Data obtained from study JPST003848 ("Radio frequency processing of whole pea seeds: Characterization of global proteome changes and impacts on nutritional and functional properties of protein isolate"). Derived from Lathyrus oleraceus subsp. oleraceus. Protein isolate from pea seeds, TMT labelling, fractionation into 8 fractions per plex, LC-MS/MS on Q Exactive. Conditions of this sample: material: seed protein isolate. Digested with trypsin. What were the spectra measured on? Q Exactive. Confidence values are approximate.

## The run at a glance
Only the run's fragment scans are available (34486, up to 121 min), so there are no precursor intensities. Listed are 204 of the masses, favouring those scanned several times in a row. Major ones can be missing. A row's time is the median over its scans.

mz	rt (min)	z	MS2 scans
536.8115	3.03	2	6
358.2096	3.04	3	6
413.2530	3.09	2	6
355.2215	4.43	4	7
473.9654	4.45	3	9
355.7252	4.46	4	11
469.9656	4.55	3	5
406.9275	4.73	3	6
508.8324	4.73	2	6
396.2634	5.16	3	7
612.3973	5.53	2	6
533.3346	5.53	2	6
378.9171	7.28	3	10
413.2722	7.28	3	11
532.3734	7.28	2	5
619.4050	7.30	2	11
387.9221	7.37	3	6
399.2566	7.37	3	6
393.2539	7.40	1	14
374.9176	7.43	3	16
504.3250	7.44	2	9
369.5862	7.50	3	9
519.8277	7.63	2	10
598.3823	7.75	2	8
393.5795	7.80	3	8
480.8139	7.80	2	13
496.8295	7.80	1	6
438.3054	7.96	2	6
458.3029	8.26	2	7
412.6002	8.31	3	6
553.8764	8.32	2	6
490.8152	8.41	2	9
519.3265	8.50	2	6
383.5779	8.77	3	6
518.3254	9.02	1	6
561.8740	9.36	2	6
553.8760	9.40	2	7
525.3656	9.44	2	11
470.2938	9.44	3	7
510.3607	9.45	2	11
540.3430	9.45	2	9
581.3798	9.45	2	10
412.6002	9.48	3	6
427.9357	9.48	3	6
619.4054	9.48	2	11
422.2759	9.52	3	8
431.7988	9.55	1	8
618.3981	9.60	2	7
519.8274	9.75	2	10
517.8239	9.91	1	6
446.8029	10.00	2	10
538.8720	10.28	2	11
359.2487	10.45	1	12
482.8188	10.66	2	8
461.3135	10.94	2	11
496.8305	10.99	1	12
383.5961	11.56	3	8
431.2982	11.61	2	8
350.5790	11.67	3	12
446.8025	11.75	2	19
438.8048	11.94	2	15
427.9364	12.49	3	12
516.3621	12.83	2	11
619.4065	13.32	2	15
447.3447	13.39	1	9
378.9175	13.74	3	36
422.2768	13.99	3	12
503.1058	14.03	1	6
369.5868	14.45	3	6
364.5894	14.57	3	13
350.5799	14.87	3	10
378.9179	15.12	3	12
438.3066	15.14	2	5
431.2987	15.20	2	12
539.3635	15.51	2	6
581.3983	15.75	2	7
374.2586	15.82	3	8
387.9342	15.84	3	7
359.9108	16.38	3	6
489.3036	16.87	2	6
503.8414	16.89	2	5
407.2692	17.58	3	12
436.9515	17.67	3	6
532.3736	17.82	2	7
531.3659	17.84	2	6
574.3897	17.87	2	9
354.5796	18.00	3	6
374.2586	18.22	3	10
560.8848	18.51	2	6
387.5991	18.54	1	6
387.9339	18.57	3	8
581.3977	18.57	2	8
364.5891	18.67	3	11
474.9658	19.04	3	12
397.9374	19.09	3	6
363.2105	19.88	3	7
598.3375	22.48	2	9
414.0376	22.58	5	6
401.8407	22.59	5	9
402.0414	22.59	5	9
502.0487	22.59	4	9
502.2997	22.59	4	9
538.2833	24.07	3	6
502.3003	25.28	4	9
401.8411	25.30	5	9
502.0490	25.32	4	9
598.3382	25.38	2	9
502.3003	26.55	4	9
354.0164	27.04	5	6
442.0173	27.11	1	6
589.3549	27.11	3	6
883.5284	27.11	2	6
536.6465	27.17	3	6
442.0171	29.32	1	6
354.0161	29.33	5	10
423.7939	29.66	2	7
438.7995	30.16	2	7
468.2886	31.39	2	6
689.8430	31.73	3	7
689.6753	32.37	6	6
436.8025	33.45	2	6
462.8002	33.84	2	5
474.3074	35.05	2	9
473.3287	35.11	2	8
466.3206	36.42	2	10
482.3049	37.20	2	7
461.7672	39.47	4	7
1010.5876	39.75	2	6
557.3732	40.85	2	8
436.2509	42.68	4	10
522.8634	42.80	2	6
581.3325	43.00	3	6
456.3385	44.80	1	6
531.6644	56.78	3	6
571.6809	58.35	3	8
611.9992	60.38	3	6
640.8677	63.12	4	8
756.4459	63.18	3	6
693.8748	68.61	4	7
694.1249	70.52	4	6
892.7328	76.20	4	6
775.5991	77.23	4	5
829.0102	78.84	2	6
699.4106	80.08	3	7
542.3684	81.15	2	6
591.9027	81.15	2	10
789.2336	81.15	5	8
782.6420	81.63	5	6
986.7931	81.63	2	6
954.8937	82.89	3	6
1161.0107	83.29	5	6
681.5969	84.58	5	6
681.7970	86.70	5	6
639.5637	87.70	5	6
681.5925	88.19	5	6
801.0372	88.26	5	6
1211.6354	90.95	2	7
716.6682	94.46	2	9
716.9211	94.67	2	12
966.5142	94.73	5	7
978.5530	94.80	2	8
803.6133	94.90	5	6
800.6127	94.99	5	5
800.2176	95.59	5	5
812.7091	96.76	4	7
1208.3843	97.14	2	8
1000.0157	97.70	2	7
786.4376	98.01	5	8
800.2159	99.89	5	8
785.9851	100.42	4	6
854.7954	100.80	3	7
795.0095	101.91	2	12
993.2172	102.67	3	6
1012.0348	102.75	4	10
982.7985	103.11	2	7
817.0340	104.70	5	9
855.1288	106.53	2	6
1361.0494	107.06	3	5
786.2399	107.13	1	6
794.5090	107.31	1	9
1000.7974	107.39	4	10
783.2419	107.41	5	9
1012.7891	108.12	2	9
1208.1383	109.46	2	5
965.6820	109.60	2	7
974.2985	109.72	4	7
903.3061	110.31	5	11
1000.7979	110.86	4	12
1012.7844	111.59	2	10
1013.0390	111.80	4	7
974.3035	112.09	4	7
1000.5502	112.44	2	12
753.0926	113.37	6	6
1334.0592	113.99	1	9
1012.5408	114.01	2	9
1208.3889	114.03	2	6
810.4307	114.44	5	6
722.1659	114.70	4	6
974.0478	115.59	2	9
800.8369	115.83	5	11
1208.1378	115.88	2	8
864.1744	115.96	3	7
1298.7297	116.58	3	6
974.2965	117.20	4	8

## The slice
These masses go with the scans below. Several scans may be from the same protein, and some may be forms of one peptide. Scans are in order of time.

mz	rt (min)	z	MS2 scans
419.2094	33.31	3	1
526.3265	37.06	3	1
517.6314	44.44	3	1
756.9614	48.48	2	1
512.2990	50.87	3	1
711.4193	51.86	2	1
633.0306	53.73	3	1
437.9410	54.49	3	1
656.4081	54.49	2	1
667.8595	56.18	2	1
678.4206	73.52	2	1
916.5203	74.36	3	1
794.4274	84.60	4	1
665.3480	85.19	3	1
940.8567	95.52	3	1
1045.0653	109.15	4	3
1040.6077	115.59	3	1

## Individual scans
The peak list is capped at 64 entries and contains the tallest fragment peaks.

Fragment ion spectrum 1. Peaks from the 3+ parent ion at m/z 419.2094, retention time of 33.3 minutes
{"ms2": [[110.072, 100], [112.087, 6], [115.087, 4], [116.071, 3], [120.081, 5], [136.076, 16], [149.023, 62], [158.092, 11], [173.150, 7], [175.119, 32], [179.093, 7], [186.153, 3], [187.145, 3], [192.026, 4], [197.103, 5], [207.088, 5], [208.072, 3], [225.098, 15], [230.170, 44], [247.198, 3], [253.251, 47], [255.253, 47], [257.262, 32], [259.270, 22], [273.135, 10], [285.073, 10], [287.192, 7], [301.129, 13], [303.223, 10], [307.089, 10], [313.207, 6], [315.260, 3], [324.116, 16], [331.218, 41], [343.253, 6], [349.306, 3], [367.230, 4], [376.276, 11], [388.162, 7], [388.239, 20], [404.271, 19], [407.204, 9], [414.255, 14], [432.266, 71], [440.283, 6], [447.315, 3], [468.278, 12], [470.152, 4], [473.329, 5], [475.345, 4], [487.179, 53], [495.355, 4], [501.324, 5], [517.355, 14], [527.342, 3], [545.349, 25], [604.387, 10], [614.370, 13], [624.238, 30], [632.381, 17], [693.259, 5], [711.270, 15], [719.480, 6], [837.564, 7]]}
Proposed peptide: [+229.1629]-TTLSHYC[+45.9877]R
Chance of being right: 0.90
Source protein: Ribulose bisphosphate carboxylase large chain (rbcL, P04717)
Ions assigned: 110.072: imm H; 432.266: b2; 487.179: y3; 230.170: tag ion; 331.218: b1; 175.119: y1; 624.238: y4; 545.349: b3; 404.271: a2; 632.381: b4; 324.116: y2; 136.076: imm Y; 711.270: y5; 225.098: internal SH; 517.355: a3; 414.255: b2-H2O; 614.370: b4-H2O; 301.129: internal HY; 158.092: y1-NH3; 303.223: a1; 273.135: internal HY-CO; 307.089: y2-NH3; 604.387: a4; 388.162: internal SHY; 112.087: imm R-NH3; 207.088: internal SH-H2O; 197.103: internal SH-CO; 693.259: y5-H2O; 470.152: y3-NH3; 527.342: b3-H2O

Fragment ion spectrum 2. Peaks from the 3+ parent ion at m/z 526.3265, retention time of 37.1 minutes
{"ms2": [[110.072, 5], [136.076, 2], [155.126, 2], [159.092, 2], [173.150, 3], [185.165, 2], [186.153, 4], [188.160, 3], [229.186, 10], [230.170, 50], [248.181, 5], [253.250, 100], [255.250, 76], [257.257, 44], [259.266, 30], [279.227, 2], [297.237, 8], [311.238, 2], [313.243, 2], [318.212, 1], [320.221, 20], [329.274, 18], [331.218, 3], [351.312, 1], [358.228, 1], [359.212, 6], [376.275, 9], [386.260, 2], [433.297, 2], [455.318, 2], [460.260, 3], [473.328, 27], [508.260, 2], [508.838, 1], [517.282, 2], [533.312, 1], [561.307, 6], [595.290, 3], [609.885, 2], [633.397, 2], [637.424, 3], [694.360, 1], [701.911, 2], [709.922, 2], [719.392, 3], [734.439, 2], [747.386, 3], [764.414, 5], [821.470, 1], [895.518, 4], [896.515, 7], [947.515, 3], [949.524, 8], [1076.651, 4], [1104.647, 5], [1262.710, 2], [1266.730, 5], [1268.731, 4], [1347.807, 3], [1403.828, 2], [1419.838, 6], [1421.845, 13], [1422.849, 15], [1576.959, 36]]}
Proposed peptide: [TMT6plex]-ETTWK[TMT6plex]PK[TMT6plex]
Chance of being right: 0.90
Source protein: Calnexin homolog (KIW84_071049, A0A9D4ZT44)
Ions assigned: 230.170: tag ion; 1576.959: parent; 473.328: y2; 376.275: y1; 359.212: b1; 561.307: b3; 1104.647: b5; 1076.651: a5; 719.392: a4; 460.260: b2; 331.218: a1; 747.386: b4; 609.885: y6++; 159.092: imm W; 455.318: y2-H2O; 533.312: a3; 508.838: y4++

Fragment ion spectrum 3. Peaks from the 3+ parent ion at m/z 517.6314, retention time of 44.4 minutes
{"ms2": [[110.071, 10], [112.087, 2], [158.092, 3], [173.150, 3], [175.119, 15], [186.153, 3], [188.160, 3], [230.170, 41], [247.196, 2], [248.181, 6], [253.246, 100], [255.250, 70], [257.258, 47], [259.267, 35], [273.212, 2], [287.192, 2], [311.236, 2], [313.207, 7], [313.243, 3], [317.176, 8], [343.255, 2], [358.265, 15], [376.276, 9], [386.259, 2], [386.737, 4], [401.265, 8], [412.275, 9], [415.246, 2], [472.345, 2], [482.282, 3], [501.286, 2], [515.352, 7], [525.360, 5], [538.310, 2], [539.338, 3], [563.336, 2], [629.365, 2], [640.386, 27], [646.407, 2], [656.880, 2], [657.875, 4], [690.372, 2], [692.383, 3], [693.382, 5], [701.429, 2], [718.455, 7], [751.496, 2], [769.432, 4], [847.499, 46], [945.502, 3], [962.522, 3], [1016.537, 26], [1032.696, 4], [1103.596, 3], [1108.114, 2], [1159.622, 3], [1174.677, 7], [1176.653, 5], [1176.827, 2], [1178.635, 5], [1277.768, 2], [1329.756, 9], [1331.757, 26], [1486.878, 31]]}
Proposed peptide: [TMT6plex]-M[Oxidation]VLDEWK[TMT6plex]R
Chance of being right: 0.90
Source protein: Elongation factor 1-gamma (KIW84_040009, A0A9D4X517)
Ions assigned: 847.499: y4; 230.170: tag ion; 640.386: b4-CH4SO; 175.119: y1; 412.275: b2-CH4SO; 718.455: y3; 1174.677: y7; 515.352: y2-NH3; 525.360: b3-CH4SO; 769.432: b5-CH4SO; 945.502: y5-NH3; 962.522: y5; 158.092: y1-NH3; 112.087: imm R-NH3; 415.246: y4-H2O++; 701.429: y3-NH3; 538.310: y6++

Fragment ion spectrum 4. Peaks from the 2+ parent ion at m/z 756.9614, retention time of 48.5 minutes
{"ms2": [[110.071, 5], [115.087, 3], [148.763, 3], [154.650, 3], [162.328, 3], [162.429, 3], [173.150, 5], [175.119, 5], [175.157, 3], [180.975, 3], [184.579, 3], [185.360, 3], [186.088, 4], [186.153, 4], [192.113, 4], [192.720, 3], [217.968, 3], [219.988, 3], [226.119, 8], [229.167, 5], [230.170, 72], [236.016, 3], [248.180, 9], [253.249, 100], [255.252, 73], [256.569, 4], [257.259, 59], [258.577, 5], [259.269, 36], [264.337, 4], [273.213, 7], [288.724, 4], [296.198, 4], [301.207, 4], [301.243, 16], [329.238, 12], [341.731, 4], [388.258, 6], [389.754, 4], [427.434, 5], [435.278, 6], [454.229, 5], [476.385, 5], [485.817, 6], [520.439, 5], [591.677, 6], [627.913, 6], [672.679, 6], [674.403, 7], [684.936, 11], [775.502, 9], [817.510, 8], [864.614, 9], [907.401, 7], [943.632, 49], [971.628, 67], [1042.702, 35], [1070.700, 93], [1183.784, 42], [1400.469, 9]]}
Proposed peptide: no peptide assigned

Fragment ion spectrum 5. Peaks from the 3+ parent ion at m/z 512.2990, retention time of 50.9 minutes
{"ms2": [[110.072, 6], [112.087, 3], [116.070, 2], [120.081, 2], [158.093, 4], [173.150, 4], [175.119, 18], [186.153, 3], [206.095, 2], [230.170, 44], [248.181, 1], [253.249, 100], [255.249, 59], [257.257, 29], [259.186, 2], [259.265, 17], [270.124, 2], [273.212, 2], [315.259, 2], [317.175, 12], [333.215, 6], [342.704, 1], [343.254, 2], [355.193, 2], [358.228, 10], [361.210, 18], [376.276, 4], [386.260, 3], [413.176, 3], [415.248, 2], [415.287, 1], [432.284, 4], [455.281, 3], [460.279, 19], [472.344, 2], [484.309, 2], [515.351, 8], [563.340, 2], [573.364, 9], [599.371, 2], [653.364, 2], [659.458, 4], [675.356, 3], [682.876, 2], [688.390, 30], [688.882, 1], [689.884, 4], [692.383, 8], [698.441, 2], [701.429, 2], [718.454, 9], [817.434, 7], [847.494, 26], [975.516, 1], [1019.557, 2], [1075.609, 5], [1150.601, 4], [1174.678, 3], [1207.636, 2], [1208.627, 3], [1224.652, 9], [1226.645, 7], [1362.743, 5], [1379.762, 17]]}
Against scan 3, this peptide measures about 16.00 Da lighter. Shared peaks include scan 3's y1, y3, y4 and y7.
Proposed peptide: [TMT6plex]-MVLDEWK[TMT6plex]R
Chance of being right: 0.99
Source protein: Elongation factor 1-gamma (KIW84_040009, A0A9D4X517)
Ions assigned: 230.170: tag ion; 688.390: b4; 847.494: y4; 460.279: b2; 361.210: b1; 175.119: y1; 718.454: y3; 573.364: b3; 515.351: y2-NH3; 817.434: b5; 333.215: a1; 1075.609: y6; 432.284: a2; 158.093: y1-NH3; 1174.678: y7; 112.087: imm R-NH3; 701.429: y3-NH3; 415.248: y4-H2O++

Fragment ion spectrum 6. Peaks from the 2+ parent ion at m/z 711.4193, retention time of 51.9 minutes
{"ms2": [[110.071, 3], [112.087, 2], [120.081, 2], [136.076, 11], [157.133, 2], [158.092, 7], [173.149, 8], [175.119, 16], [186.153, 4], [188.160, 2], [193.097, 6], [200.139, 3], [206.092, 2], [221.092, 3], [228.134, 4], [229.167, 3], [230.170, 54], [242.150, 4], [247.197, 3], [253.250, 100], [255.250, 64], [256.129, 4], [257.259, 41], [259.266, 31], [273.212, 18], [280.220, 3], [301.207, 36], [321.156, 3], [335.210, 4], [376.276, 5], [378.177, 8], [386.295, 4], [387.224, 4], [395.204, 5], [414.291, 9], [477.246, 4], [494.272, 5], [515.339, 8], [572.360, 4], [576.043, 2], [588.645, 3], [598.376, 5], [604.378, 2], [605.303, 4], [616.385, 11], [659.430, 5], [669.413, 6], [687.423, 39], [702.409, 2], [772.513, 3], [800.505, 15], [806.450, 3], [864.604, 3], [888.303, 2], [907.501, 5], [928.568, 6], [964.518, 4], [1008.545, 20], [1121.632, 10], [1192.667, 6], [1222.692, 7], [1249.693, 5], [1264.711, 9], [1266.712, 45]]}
Proposed peptide: [TMT6plex]-AITTAIQVGYR
Chance of being right: 0.99
Source protein: NADPH-dependent aldo-keto reductase (KIW84_076560, A0A9D4W070)
Ions assigned: 230.170: tag ion; 687.423: b5; 301.207: b1; 1008.545: y9; 273.212: a1; 175.119: y1; 800.505: b6; 136.076: imm Y; 616.385: b4; 1121.632: y10; 414.291: b2; 515.339: b3; 378.177: y3-NH3; 158.092: y1-NH3; 669.413: b5-H2O; 928.568: b7; 907.501: y8; 598.376: b4-H2O; 494.272: y4; 659.430: a5; 395.204: y3; 386.295: a2; 477.246: y4-NH3; 605.303: y5-NH3; 387.224: internal ITTA; 772.513: a6; 321.156: y2-NH3; 806.450: y7; 112.087: imm R-NH3; 702.409: parent-H2O++

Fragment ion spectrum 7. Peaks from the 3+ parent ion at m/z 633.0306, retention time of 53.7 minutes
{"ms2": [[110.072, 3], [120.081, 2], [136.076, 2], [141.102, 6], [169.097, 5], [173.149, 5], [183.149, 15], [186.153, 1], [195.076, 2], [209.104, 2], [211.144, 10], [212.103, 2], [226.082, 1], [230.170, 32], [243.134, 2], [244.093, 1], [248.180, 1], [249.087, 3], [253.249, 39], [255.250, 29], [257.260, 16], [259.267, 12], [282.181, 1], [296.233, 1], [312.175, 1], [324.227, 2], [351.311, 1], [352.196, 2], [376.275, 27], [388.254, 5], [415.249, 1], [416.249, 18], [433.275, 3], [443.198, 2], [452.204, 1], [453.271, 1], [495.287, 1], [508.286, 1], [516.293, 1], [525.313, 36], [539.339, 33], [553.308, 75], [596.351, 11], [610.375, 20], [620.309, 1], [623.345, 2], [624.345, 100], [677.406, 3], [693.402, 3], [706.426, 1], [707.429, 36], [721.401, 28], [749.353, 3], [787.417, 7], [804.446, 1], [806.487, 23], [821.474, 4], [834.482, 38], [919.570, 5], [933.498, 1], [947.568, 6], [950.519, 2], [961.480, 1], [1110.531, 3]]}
Proposed peptide: [TMT6plex]-WHAPLIENPAYK[TMT6plex]
Chance of being right: 0.99
Source protein: Calnexin homolog (KIW84_071049, A0A9D4ZT44)
Ions assigned: 624.345: b3; 553.308: b2; 834.482: b5; 525.313: a2; 707.429: y4; 539.339: y2; 230.170: tag ion; 721.401: b4; 376.275: y1; 806.487: a5; 610.375: y3; 416.249: b1; 183.149: internal PL-CO; 596.351: a3; 211.144: internal PL; 947.568: b6; 141.102: internal AP-CO; 169.097: internal AP; 919.570: a6; 388.254: a1; 821.474: y5; 693.402: a4; 110.072: imm H; 136.076: imm Y; 212.103: internal NP; 352.196: b4-H2O++; 950.519: y6; 209.104: internal HA; 324.227: internal PLI; 243.134: internal IE; 282.181: internal APL; 244.093: internal EN; 226.082: internal EN-H2O; 453.271: internal PLIE; 804.446: y5-NH3

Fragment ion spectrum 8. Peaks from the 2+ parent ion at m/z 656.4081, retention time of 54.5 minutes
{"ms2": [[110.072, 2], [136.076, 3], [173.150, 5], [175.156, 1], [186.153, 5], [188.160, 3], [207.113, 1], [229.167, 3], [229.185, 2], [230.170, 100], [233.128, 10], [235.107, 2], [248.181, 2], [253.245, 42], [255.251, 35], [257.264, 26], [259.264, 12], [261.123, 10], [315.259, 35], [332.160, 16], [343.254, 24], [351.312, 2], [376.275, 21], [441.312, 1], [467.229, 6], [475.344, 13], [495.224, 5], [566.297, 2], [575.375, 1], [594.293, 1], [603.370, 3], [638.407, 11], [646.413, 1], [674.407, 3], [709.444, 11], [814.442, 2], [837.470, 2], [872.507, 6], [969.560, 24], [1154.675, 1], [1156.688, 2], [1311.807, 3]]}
Proposed peptide: [TMT6plex]-IPYAYVK[TMT6plex]
Chance of being right: 0.99
Source protein: Ribulose bisphosphate carboxylase large chain (rbcL, P04717)
Ions assigned: 230.170: tag ion; 315.259: a1; 969.560: y6; 343.254: b1; 376.275: y1; 332.160: internal PYA; 475.344: y2; 709.444: y4; 638.407: y3; 872.507: y5; 495.224: internal PYAY; 1311.807: parent; 136.076: imm Y; 674.407: b4; 603.370: b3; 837.470: b5; 646.413: a4; 575.375: a3; 594.293: internal PYAYV

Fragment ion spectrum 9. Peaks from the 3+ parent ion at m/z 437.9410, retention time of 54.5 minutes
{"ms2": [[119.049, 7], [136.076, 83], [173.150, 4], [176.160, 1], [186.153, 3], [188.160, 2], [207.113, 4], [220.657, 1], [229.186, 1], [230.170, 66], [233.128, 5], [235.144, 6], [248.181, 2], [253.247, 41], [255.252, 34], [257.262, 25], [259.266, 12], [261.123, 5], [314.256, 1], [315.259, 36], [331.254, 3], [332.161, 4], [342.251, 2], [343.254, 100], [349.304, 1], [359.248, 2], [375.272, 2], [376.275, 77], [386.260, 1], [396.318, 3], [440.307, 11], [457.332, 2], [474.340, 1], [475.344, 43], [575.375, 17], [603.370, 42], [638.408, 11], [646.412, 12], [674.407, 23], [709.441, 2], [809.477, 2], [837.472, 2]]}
The same neutral mass as scan 8, in a different charge state and at about the same time. Recurring here: that scan's b1, b3, b4, b5, y1, y2, y3 and y4.
Proposed peptide: [TMT6plex]-IPYAYVK[TMT6plex]
Chance of being right: 0.99
Source protein: Ribulose bisphosphate carboxylase large chain (rbcL, P04717)
Ions assigned: 343.254: b1; 136.076: imm Y; 376.275: y1; 230.170: tag ion; 475.344: y2; 603.370: b3; 315.259: a1; 674.407: b4; 575.375: a3; 646.412: a4; 440.307: b2; 638.408: y3; 233.128: internal PY-CO; 261.123: internal PY; 332.161: internal PYA; 457.332: y2-H2O; 809.477: a5; 709.441: y4; 359.248: y1-NH3; 837.472: b5

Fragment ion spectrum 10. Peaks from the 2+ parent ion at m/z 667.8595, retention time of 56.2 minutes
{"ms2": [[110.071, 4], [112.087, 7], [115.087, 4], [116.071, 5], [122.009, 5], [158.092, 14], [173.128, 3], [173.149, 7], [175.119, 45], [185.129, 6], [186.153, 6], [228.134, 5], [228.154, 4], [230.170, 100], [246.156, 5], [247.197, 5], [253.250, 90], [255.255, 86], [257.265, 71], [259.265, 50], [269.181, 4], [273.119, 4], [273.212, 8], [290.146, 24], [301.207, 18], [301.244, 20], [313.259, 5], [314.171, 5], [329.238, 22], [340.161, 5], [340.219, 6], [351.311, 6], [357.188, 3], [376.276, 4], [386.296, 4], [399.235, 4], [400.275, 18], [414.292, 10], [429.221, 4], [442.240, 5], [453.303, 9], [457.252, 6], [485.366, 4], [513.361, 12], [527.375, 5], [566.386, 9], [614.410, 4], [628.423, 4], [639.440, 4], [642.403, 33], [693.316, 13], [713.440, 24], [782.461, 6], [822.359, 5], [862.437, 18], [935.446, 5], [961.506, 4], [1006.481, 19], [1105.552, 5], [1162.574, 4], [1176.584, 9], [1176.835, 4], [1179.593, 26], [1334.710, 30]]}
Proposed peptide: [+229.1629]-VALEAC[+45.9877]VQAR
Chance of being right: 0.90
Source protein: Ribulose bisphosphate carboxylase large chain (rbcL, P04717)
Ions assigned: 230.170: tag ion; 175.119: y1; 642.403: b4; 1334.710: parent; 713.440: b5; 329.238: b1; 301.244: a1; 1006.481: y9; 862.437: b6; 400.275: b2; 158.092: y1-NH3; 693.316: y6; 513.361: b3; 112.087: imm R-NH3; 246.156: y2; 822.359: y7; 314.171: internal ALE; 935.446: y8; 485.366: a3; 961.506: b7; 614.410: a4; 357.188: y3-NH3

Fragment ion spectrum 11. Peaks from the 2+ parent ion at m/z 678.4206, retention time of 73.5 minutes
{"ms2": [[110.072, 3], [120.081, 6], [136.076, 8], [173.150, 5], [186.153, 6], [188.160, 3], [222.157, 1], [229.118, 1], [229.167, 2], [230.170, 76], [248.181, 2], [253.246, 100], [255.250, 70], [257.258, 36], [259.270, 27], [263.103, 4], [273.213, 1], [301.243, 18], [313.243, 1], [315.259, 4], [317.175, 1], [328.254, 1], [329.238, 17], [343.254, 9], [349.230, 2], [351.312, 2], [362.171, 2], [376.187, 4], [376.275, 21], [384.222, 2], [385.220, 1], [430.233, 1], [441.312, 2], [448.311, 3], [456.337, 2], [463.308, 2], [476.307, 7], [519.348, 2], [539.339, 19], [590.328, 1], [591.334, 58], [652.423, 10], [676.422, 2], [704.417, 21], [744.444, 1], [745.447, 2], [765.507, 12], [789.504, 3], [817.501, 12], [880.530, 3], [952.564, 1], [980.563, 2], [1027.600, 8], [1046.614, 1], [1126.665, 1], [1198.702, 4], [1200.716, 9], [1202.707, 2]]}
Proposed peptide: [TMT6plex]-VFDLLYK[TMT6plex]
Chance of being right: 0.99
Source protein: Calnexin homolog (KIW84_071049, A0A9D4ZT44)
Ions assigned: 230.170: tag ion; 591.334: b3; 376.275: y1; 704.417: b4; 539.339: y2; 301.243: a1; 329.238: b1; 765.507: y4; 817.501: b5; 652.423: y3; 136.076: imm Y; 1027.600: y6; 476.307: b2; 120.081: imm F; 376.187: internal FDL; 789.504: a5; 448.311: a2; 880.530: y5; 676.422: a4; 980.563: b6; 952.564: a6

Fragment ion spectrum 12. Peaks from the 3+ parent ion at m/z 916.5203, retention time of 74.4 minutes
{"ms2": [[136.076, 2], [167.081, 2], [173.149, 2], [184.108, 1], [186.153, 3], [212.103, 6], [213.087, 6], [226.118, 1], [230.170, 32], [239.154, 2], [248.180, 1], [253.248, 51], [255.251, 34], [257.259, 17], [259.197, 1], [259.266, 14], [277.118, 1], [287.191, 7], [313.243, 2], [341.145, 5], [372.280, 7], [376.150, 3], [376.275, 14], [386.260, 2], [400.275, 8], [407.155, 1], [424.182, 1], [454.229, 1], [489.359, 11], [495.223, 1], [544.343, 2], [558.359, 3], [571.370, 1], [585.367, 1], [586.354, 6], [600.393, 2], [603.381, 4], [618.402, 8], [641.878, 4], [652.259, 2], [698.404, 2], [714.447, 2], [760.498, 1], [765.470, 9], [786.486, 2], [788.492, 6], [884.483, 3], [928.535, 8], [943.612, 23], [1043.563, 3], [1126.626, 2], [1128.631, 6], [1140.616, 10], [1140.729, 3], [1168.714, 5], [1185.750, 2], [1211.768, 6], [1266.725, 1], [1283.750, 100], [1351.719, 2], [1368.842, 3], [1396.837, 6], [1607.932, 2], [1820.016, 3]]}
Proposed peptide: [TMT6plex]-GIWK[TMT6plex]PQDIPNPDYFELK[TMT6plex]
Chance of being right: 0.99
Source protein: Calnexin homolog (KIW84_071049, A0A9D4ZT44)
Ions assigned: 1283.750: b7; 230.170: tag ion; 943.612: b4; 376.275: y1; 489.359: y2; 1140.616: y7; 765.470: y4; 400.275: b2; 618.402: y3; 928.535: y5; 372.280: a2; 287.191: b1; 213.087: internal PD; 1396.837: b8; 212.103: internal PN; 586.354: b3; 1168.714: b6; 341.145: internal PQD; 1368.842: a8; 376.150: internal PDY; 558.359: a3; 1140.729: a6; 1820.016: b12; 1043.563: y6; 1607.932: b10; 600.393: y3-H2O; 1351.719: y9; 544.343: internal WK[TMT6plex]; 698.404: internal K[TMT6plex]PQD; 136.076: imm Y; 652.259: internal PDYFE; 424.182: internal PNPD; 1266.725: b7-NH3; 259.197: a1; 454.229: internal PQDI; 277.118: internal FE; 184.108: internal PN-CO; 226.118: internal PQ

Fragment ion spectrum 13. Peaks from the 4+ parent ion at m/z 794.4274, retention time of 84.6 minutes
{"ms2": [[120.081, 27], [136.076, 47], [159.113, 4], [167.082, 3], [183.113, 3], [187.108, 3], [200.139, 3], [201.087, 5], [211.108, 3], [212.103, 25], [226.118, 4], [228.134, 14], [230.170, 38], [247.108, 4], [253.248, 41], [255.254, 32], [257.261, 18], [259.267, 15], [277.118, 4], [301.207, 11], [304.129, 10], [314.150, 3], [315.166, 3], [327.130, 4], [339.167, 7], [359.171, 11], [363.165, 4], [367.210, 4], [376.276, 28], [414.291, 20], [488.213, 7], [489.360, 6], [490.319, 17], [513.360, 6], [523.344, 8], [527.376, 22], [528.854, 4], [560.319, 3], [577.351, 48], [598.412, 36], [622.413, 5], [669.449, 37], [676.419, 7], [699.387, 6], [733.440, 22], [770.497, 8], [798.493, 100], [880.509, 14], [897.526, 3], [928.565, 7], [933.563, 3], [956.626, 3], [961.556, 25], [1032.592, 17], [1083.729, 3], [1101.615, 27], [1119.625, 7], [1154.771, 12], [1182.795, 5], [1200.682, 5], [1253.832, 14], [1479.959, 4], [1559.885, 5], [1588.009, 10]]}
Proposed peptide: [TMT6plex]-ALIAAEYASVQVQYAPNFEFGVSNK[TMT6plex]
Chance of being right: 0.99
Source protein: Elongation factor 1-gamma (KIW84_040009, A0A9D4X517)
Ions assigned: 798.493: b6; 577.351: y3; 136.076: imm Y; 230.170: tag ion; 669.449: b5; 598.412: b4; 376.276: y1; 120.081: imm F; 1101.615: b9-H2O; 212.103: internal PN; 961.556: b7; 733.440: y5; 527.376: b3; 414.291: b2; 1032.592: b8; 490.319: y2; 880.509: y6; 228.134: internal VQ; 359.171: internal PNF; 301.207: b1; 770.497: a6; 1119.625: b9; 488.213: internal PNFE; 676.419: y4; 1200.682: b10-H2O; 201.087: internal AE; 363.165: internal QYA; 159.113: internal SV-CO; 277.118: internal FE; 315.166: internal SVQ; 187.108: internal SV; 200.139: internal VQ-CO; 560.319: y3-NH3; 933.563: a7

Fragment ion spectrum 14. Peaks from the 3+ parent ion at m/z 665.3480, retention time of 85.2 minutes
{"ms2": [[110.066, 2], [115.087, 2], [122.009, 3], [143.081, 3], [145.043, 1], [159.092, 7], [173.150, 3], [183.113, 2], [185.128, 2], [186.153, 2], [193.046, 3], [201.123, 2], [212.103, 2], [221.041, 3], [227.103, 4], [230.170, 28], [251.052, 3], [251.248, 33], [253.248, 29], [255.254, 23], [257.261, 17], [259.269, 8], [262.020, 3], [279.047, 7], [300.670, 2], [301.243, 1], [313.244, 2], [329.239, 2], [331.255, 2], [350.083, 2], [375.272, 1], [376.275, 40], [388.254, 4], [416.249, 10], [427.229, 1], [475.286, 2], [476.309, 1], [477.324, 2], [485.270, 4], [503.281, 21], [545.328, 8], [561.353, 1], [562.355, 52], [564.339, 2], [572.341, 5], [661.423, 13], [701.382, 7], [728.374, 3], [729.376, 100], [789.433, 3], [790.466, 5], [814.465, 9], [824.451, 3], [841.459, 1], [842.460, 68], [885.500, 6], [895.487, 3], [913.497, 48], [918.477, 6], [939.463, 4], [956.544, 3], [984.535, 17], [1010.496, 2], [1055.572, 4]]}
Proposed peptide: [+229.1629]-WSPELAAAC[+45.9877]EVWK[+229.1629]
Chance of being right: 0.90
Source protein: Ribulose bisphosphate carboxylase large chain (rbcL, P04717)
Ions assigned: 729.376: b4; 842.460: b5; 562.355: y2; 913.497: b6; 376.275: y1; 230.170: tag ion; 503.281: b2; 984.535: b7; 661.423: y3; 416.249: b1; 814.465: a5; 545.328: y2-NH3; 159.092: imm W; 279.047: internal C[+45.9877]E; 701.382: a4; 885.500: a6; 572.341: a3; 790.466: y4; 227.103: internal PE; 1055.572: b8; 939.463: y5; 485.270: b2-H2O; 388.254: a1; 193.046: internal AC[+45.9877]-CO; 251.052: internal C[+45.9877]E-CO; 143.081: internal AA; 221.041: internal AC[+45.9877]; 895.487: b6-H2O; 824.451: b5-H2O; 956.544: a7; 350.083: internal AC[+45.9877]E; 475.286: a2; 1010.496: y6; 115.087: internal AA-CO; 185.128: internal LA

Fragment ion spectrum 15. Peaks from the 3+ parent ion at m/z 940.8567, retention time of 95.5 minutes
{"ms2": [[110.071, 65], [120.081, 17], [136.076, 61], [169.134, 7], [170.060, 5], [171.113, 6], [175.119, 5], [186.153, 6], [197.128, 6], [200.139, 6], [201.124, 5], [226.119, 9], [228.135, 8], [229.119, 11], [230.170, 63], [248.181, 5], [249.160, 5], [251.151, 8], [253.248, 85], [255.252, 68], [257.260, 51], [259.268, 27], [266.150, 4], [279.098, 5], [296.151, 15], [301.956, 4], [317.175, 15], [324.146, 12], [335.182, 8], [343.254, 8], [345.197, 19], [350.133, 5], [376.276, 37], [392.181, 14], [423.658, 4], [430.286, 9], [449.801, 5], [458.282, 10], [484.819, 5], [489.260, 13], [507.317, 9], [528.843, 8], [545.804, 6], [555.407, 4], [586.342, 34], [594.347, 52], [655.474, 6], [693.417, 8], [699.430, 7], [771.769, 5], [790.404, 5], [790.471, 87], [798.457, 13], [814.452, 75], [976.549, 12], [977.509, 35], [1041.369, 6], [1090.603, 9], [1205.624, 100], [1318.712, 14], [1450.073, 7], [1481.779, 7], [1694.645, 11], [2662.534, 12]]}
Proposed peptide: [TMT6plex]-DLQLDYLDLYLIHWPVSMK[TMT6plex]
Chance of being right: 0.99
Source protein: NADPH-dependent aldo-keto reductase (KIW84_076560, A0A9D4W070)
Ions assigned: 1205.624: b8; 790.471: y5; 814.452: b5; 110.071: imm H; 230.170: tag ion; 136.076: imm Y; 594.347: y3; 376.276: y1; 977.509: b6; 586.342: b3; 345.197: b1; 296.151: internal HW-CO; 392.181: internal LDY; 1318.712: b9; 976.549: y6; 324.146: internal HW; 229.119: internal LD; 458.282: b2; 1090.603: b7; 430.286: a2; 507.317: y2; 693.417: y4; 251.151: internal IH; 1481.779: b10; 699.430: b4; 169.134: internal PV-CO; 197.128: internal PV; 279.098: internal DY; 201.124: internal LD-CO

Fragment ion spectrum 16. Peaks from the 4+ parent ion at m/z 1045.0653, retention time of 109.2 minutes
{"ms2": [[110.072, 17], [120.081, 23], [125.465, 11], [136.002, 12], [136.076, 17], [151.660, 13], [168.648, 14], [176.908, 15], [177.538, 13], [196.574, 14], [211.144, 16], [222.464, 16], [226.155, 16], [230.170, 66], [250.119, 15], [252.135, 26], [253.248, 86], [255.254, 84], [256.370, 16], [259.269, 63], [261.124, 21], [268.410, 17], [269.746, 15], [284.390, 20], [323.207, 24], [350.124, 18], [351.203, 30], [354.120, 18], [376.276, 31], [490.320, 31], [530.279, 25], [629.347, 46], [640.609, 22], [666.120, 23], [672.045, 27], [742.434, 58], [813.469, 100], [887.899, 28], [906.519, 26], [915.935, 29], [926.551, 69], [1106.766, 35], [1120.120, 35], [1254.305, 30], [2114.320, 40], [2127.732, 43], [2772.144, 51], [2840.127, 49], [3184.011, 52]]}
Proposed peptide: not identified

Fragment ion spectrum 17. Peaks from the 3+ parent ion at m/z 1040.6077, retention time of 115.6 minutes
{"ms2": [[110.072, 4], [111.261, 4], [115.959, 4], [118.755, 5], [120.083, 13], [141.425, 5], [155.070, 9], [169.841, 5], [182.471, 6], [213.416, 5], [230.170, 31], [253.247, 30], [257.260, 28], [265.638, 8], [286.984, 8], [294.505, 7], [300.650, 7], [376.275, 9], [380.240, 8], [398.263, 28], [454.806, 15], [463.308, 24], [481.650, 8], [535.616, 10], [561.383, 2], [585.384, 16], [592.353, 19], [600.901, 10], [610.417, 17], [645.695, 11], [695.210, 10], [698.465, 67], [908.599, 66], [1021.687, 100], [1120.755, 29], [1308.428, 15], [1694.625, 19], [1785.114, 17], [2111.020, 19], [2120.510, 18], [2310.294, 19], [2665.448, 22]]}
Proposed peptide: [TMT6plex]-ILELPILVVLDEAYIEFSQIESK[TMT6plex]
Chance of being right: 0.90
Source protein: histidinol-phosphate transaminase (KIW84_012469, A0A9D5BHR9)
Ions assigned: 1021.687: b7; 698.465: b4; 908.599: b6; 230.170: tag ion; 1120.755: b8; 463.308: y2; 592.353: y3; 585.384: b3; 120.083: imm F; 376.275: y1

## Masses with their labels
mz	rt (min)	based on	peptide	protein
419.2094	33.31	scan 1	[+229.1629]-TTLSHYC[+45.9877]R	rbcL
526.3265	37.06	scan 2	[TMT6plex]-ETTWK[TMT6plex]PK[TMT6plex]	Calnexin homolog (A0A9D4ZT44)
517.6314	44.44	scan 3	[TMT6plex]-M[Oxidation]VLDEWK[TMT6plex]R	Elongation factor 1-gamma (A0A9D4X517)
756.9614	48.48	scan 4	unlabelled	-
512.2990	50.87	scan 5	[TMT6plex]-MVLDEWK[TMT6plex]R	Elongation factor 1-gamma (A0A9D4X517)
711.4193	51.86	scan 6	[TMT6plex]-AITTAIQVGYR	NADPH-dependent aldo-keto reductase (A0A9D4W070)
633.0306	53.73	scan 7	[TMT6plex]-WHAPLIENPAYK[TMT6plex]	Calnexin homolog (A0A9D4ZT44)
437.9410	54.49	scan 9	[TMT6plex]-IPYAYVK[TMT6plex]	rbcL
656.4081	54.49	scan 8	[TMT6plex]-IPYAYVK[TMT6plex]	rbcL
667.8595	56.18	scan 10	[+229.1629]-VALEAC[+45.9877]VQAR	rbcL
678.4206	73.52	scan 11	[TMT6plex]-VFDLLYK[TMT6plex]	Calnexin homolog (A0A9D4ZT44)
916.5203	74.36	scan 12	[TMT6plex]-GIWK[TMT6plex]PQDIPNPDYFELK[TMT6plex]	Calnexin homolog (A0A9D4ZT44)
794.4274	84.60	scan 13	[TMT6plex]-ALIAAEYASVQVQYAPNFEFGVSNK[TMT6plex]	Elongation factor 1-gamma (A0A9D4X517)
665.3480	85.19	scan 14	[+229.1629]-WSPELAAAC[+45.9877]EVWK[+229.1629]	rbcL
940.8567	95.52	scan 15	[TMT6plex]-DLQLDYLDLYLIHWPVSMK[TMT6plex]	NADPH-dependent aldo-keto reductase (A0A9D4W070)
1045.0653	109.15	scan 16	unlabelled	-
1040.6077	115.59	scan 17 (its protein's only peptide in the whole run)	[TMT6plex]-ILELPILVVLDEAYIEFSQIESK[TMT6plex]	histidinol-phosphate transaminase (A0A9D5BHR9) (rests on one peptide)

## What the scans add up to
- Scans 1, 8, 9, 10 and 14: 4 peptides of Ribulose bisphosphate carboxylase large chain (rbcL, P04717). These scans cover residues 140-146, 278-285, 422-431 and 451-463 of its 475 residues.
- Scans 2, 7, 11 and 12: 4 peptides of Calnexin homolog (KIW84_071049, A0A9D4ZT44). These scans cover residues 336-364, 404-410 and 437-443 of its 539 residues.
- Scans 3, 5 and 13: 2 peptides of Elongation factor 1-gamma (KIW84_040009, A0A9D4X517). These scans cover residues 17-41 and 265-272 of its 413 residues.
- Scans 6 and 15: 2 peptides of NADPH-dependent aldo-keto reductase (KIW84_076560, A0A9D4W070). These scans cover residues 37-47 and 105-123 of its 316 residues.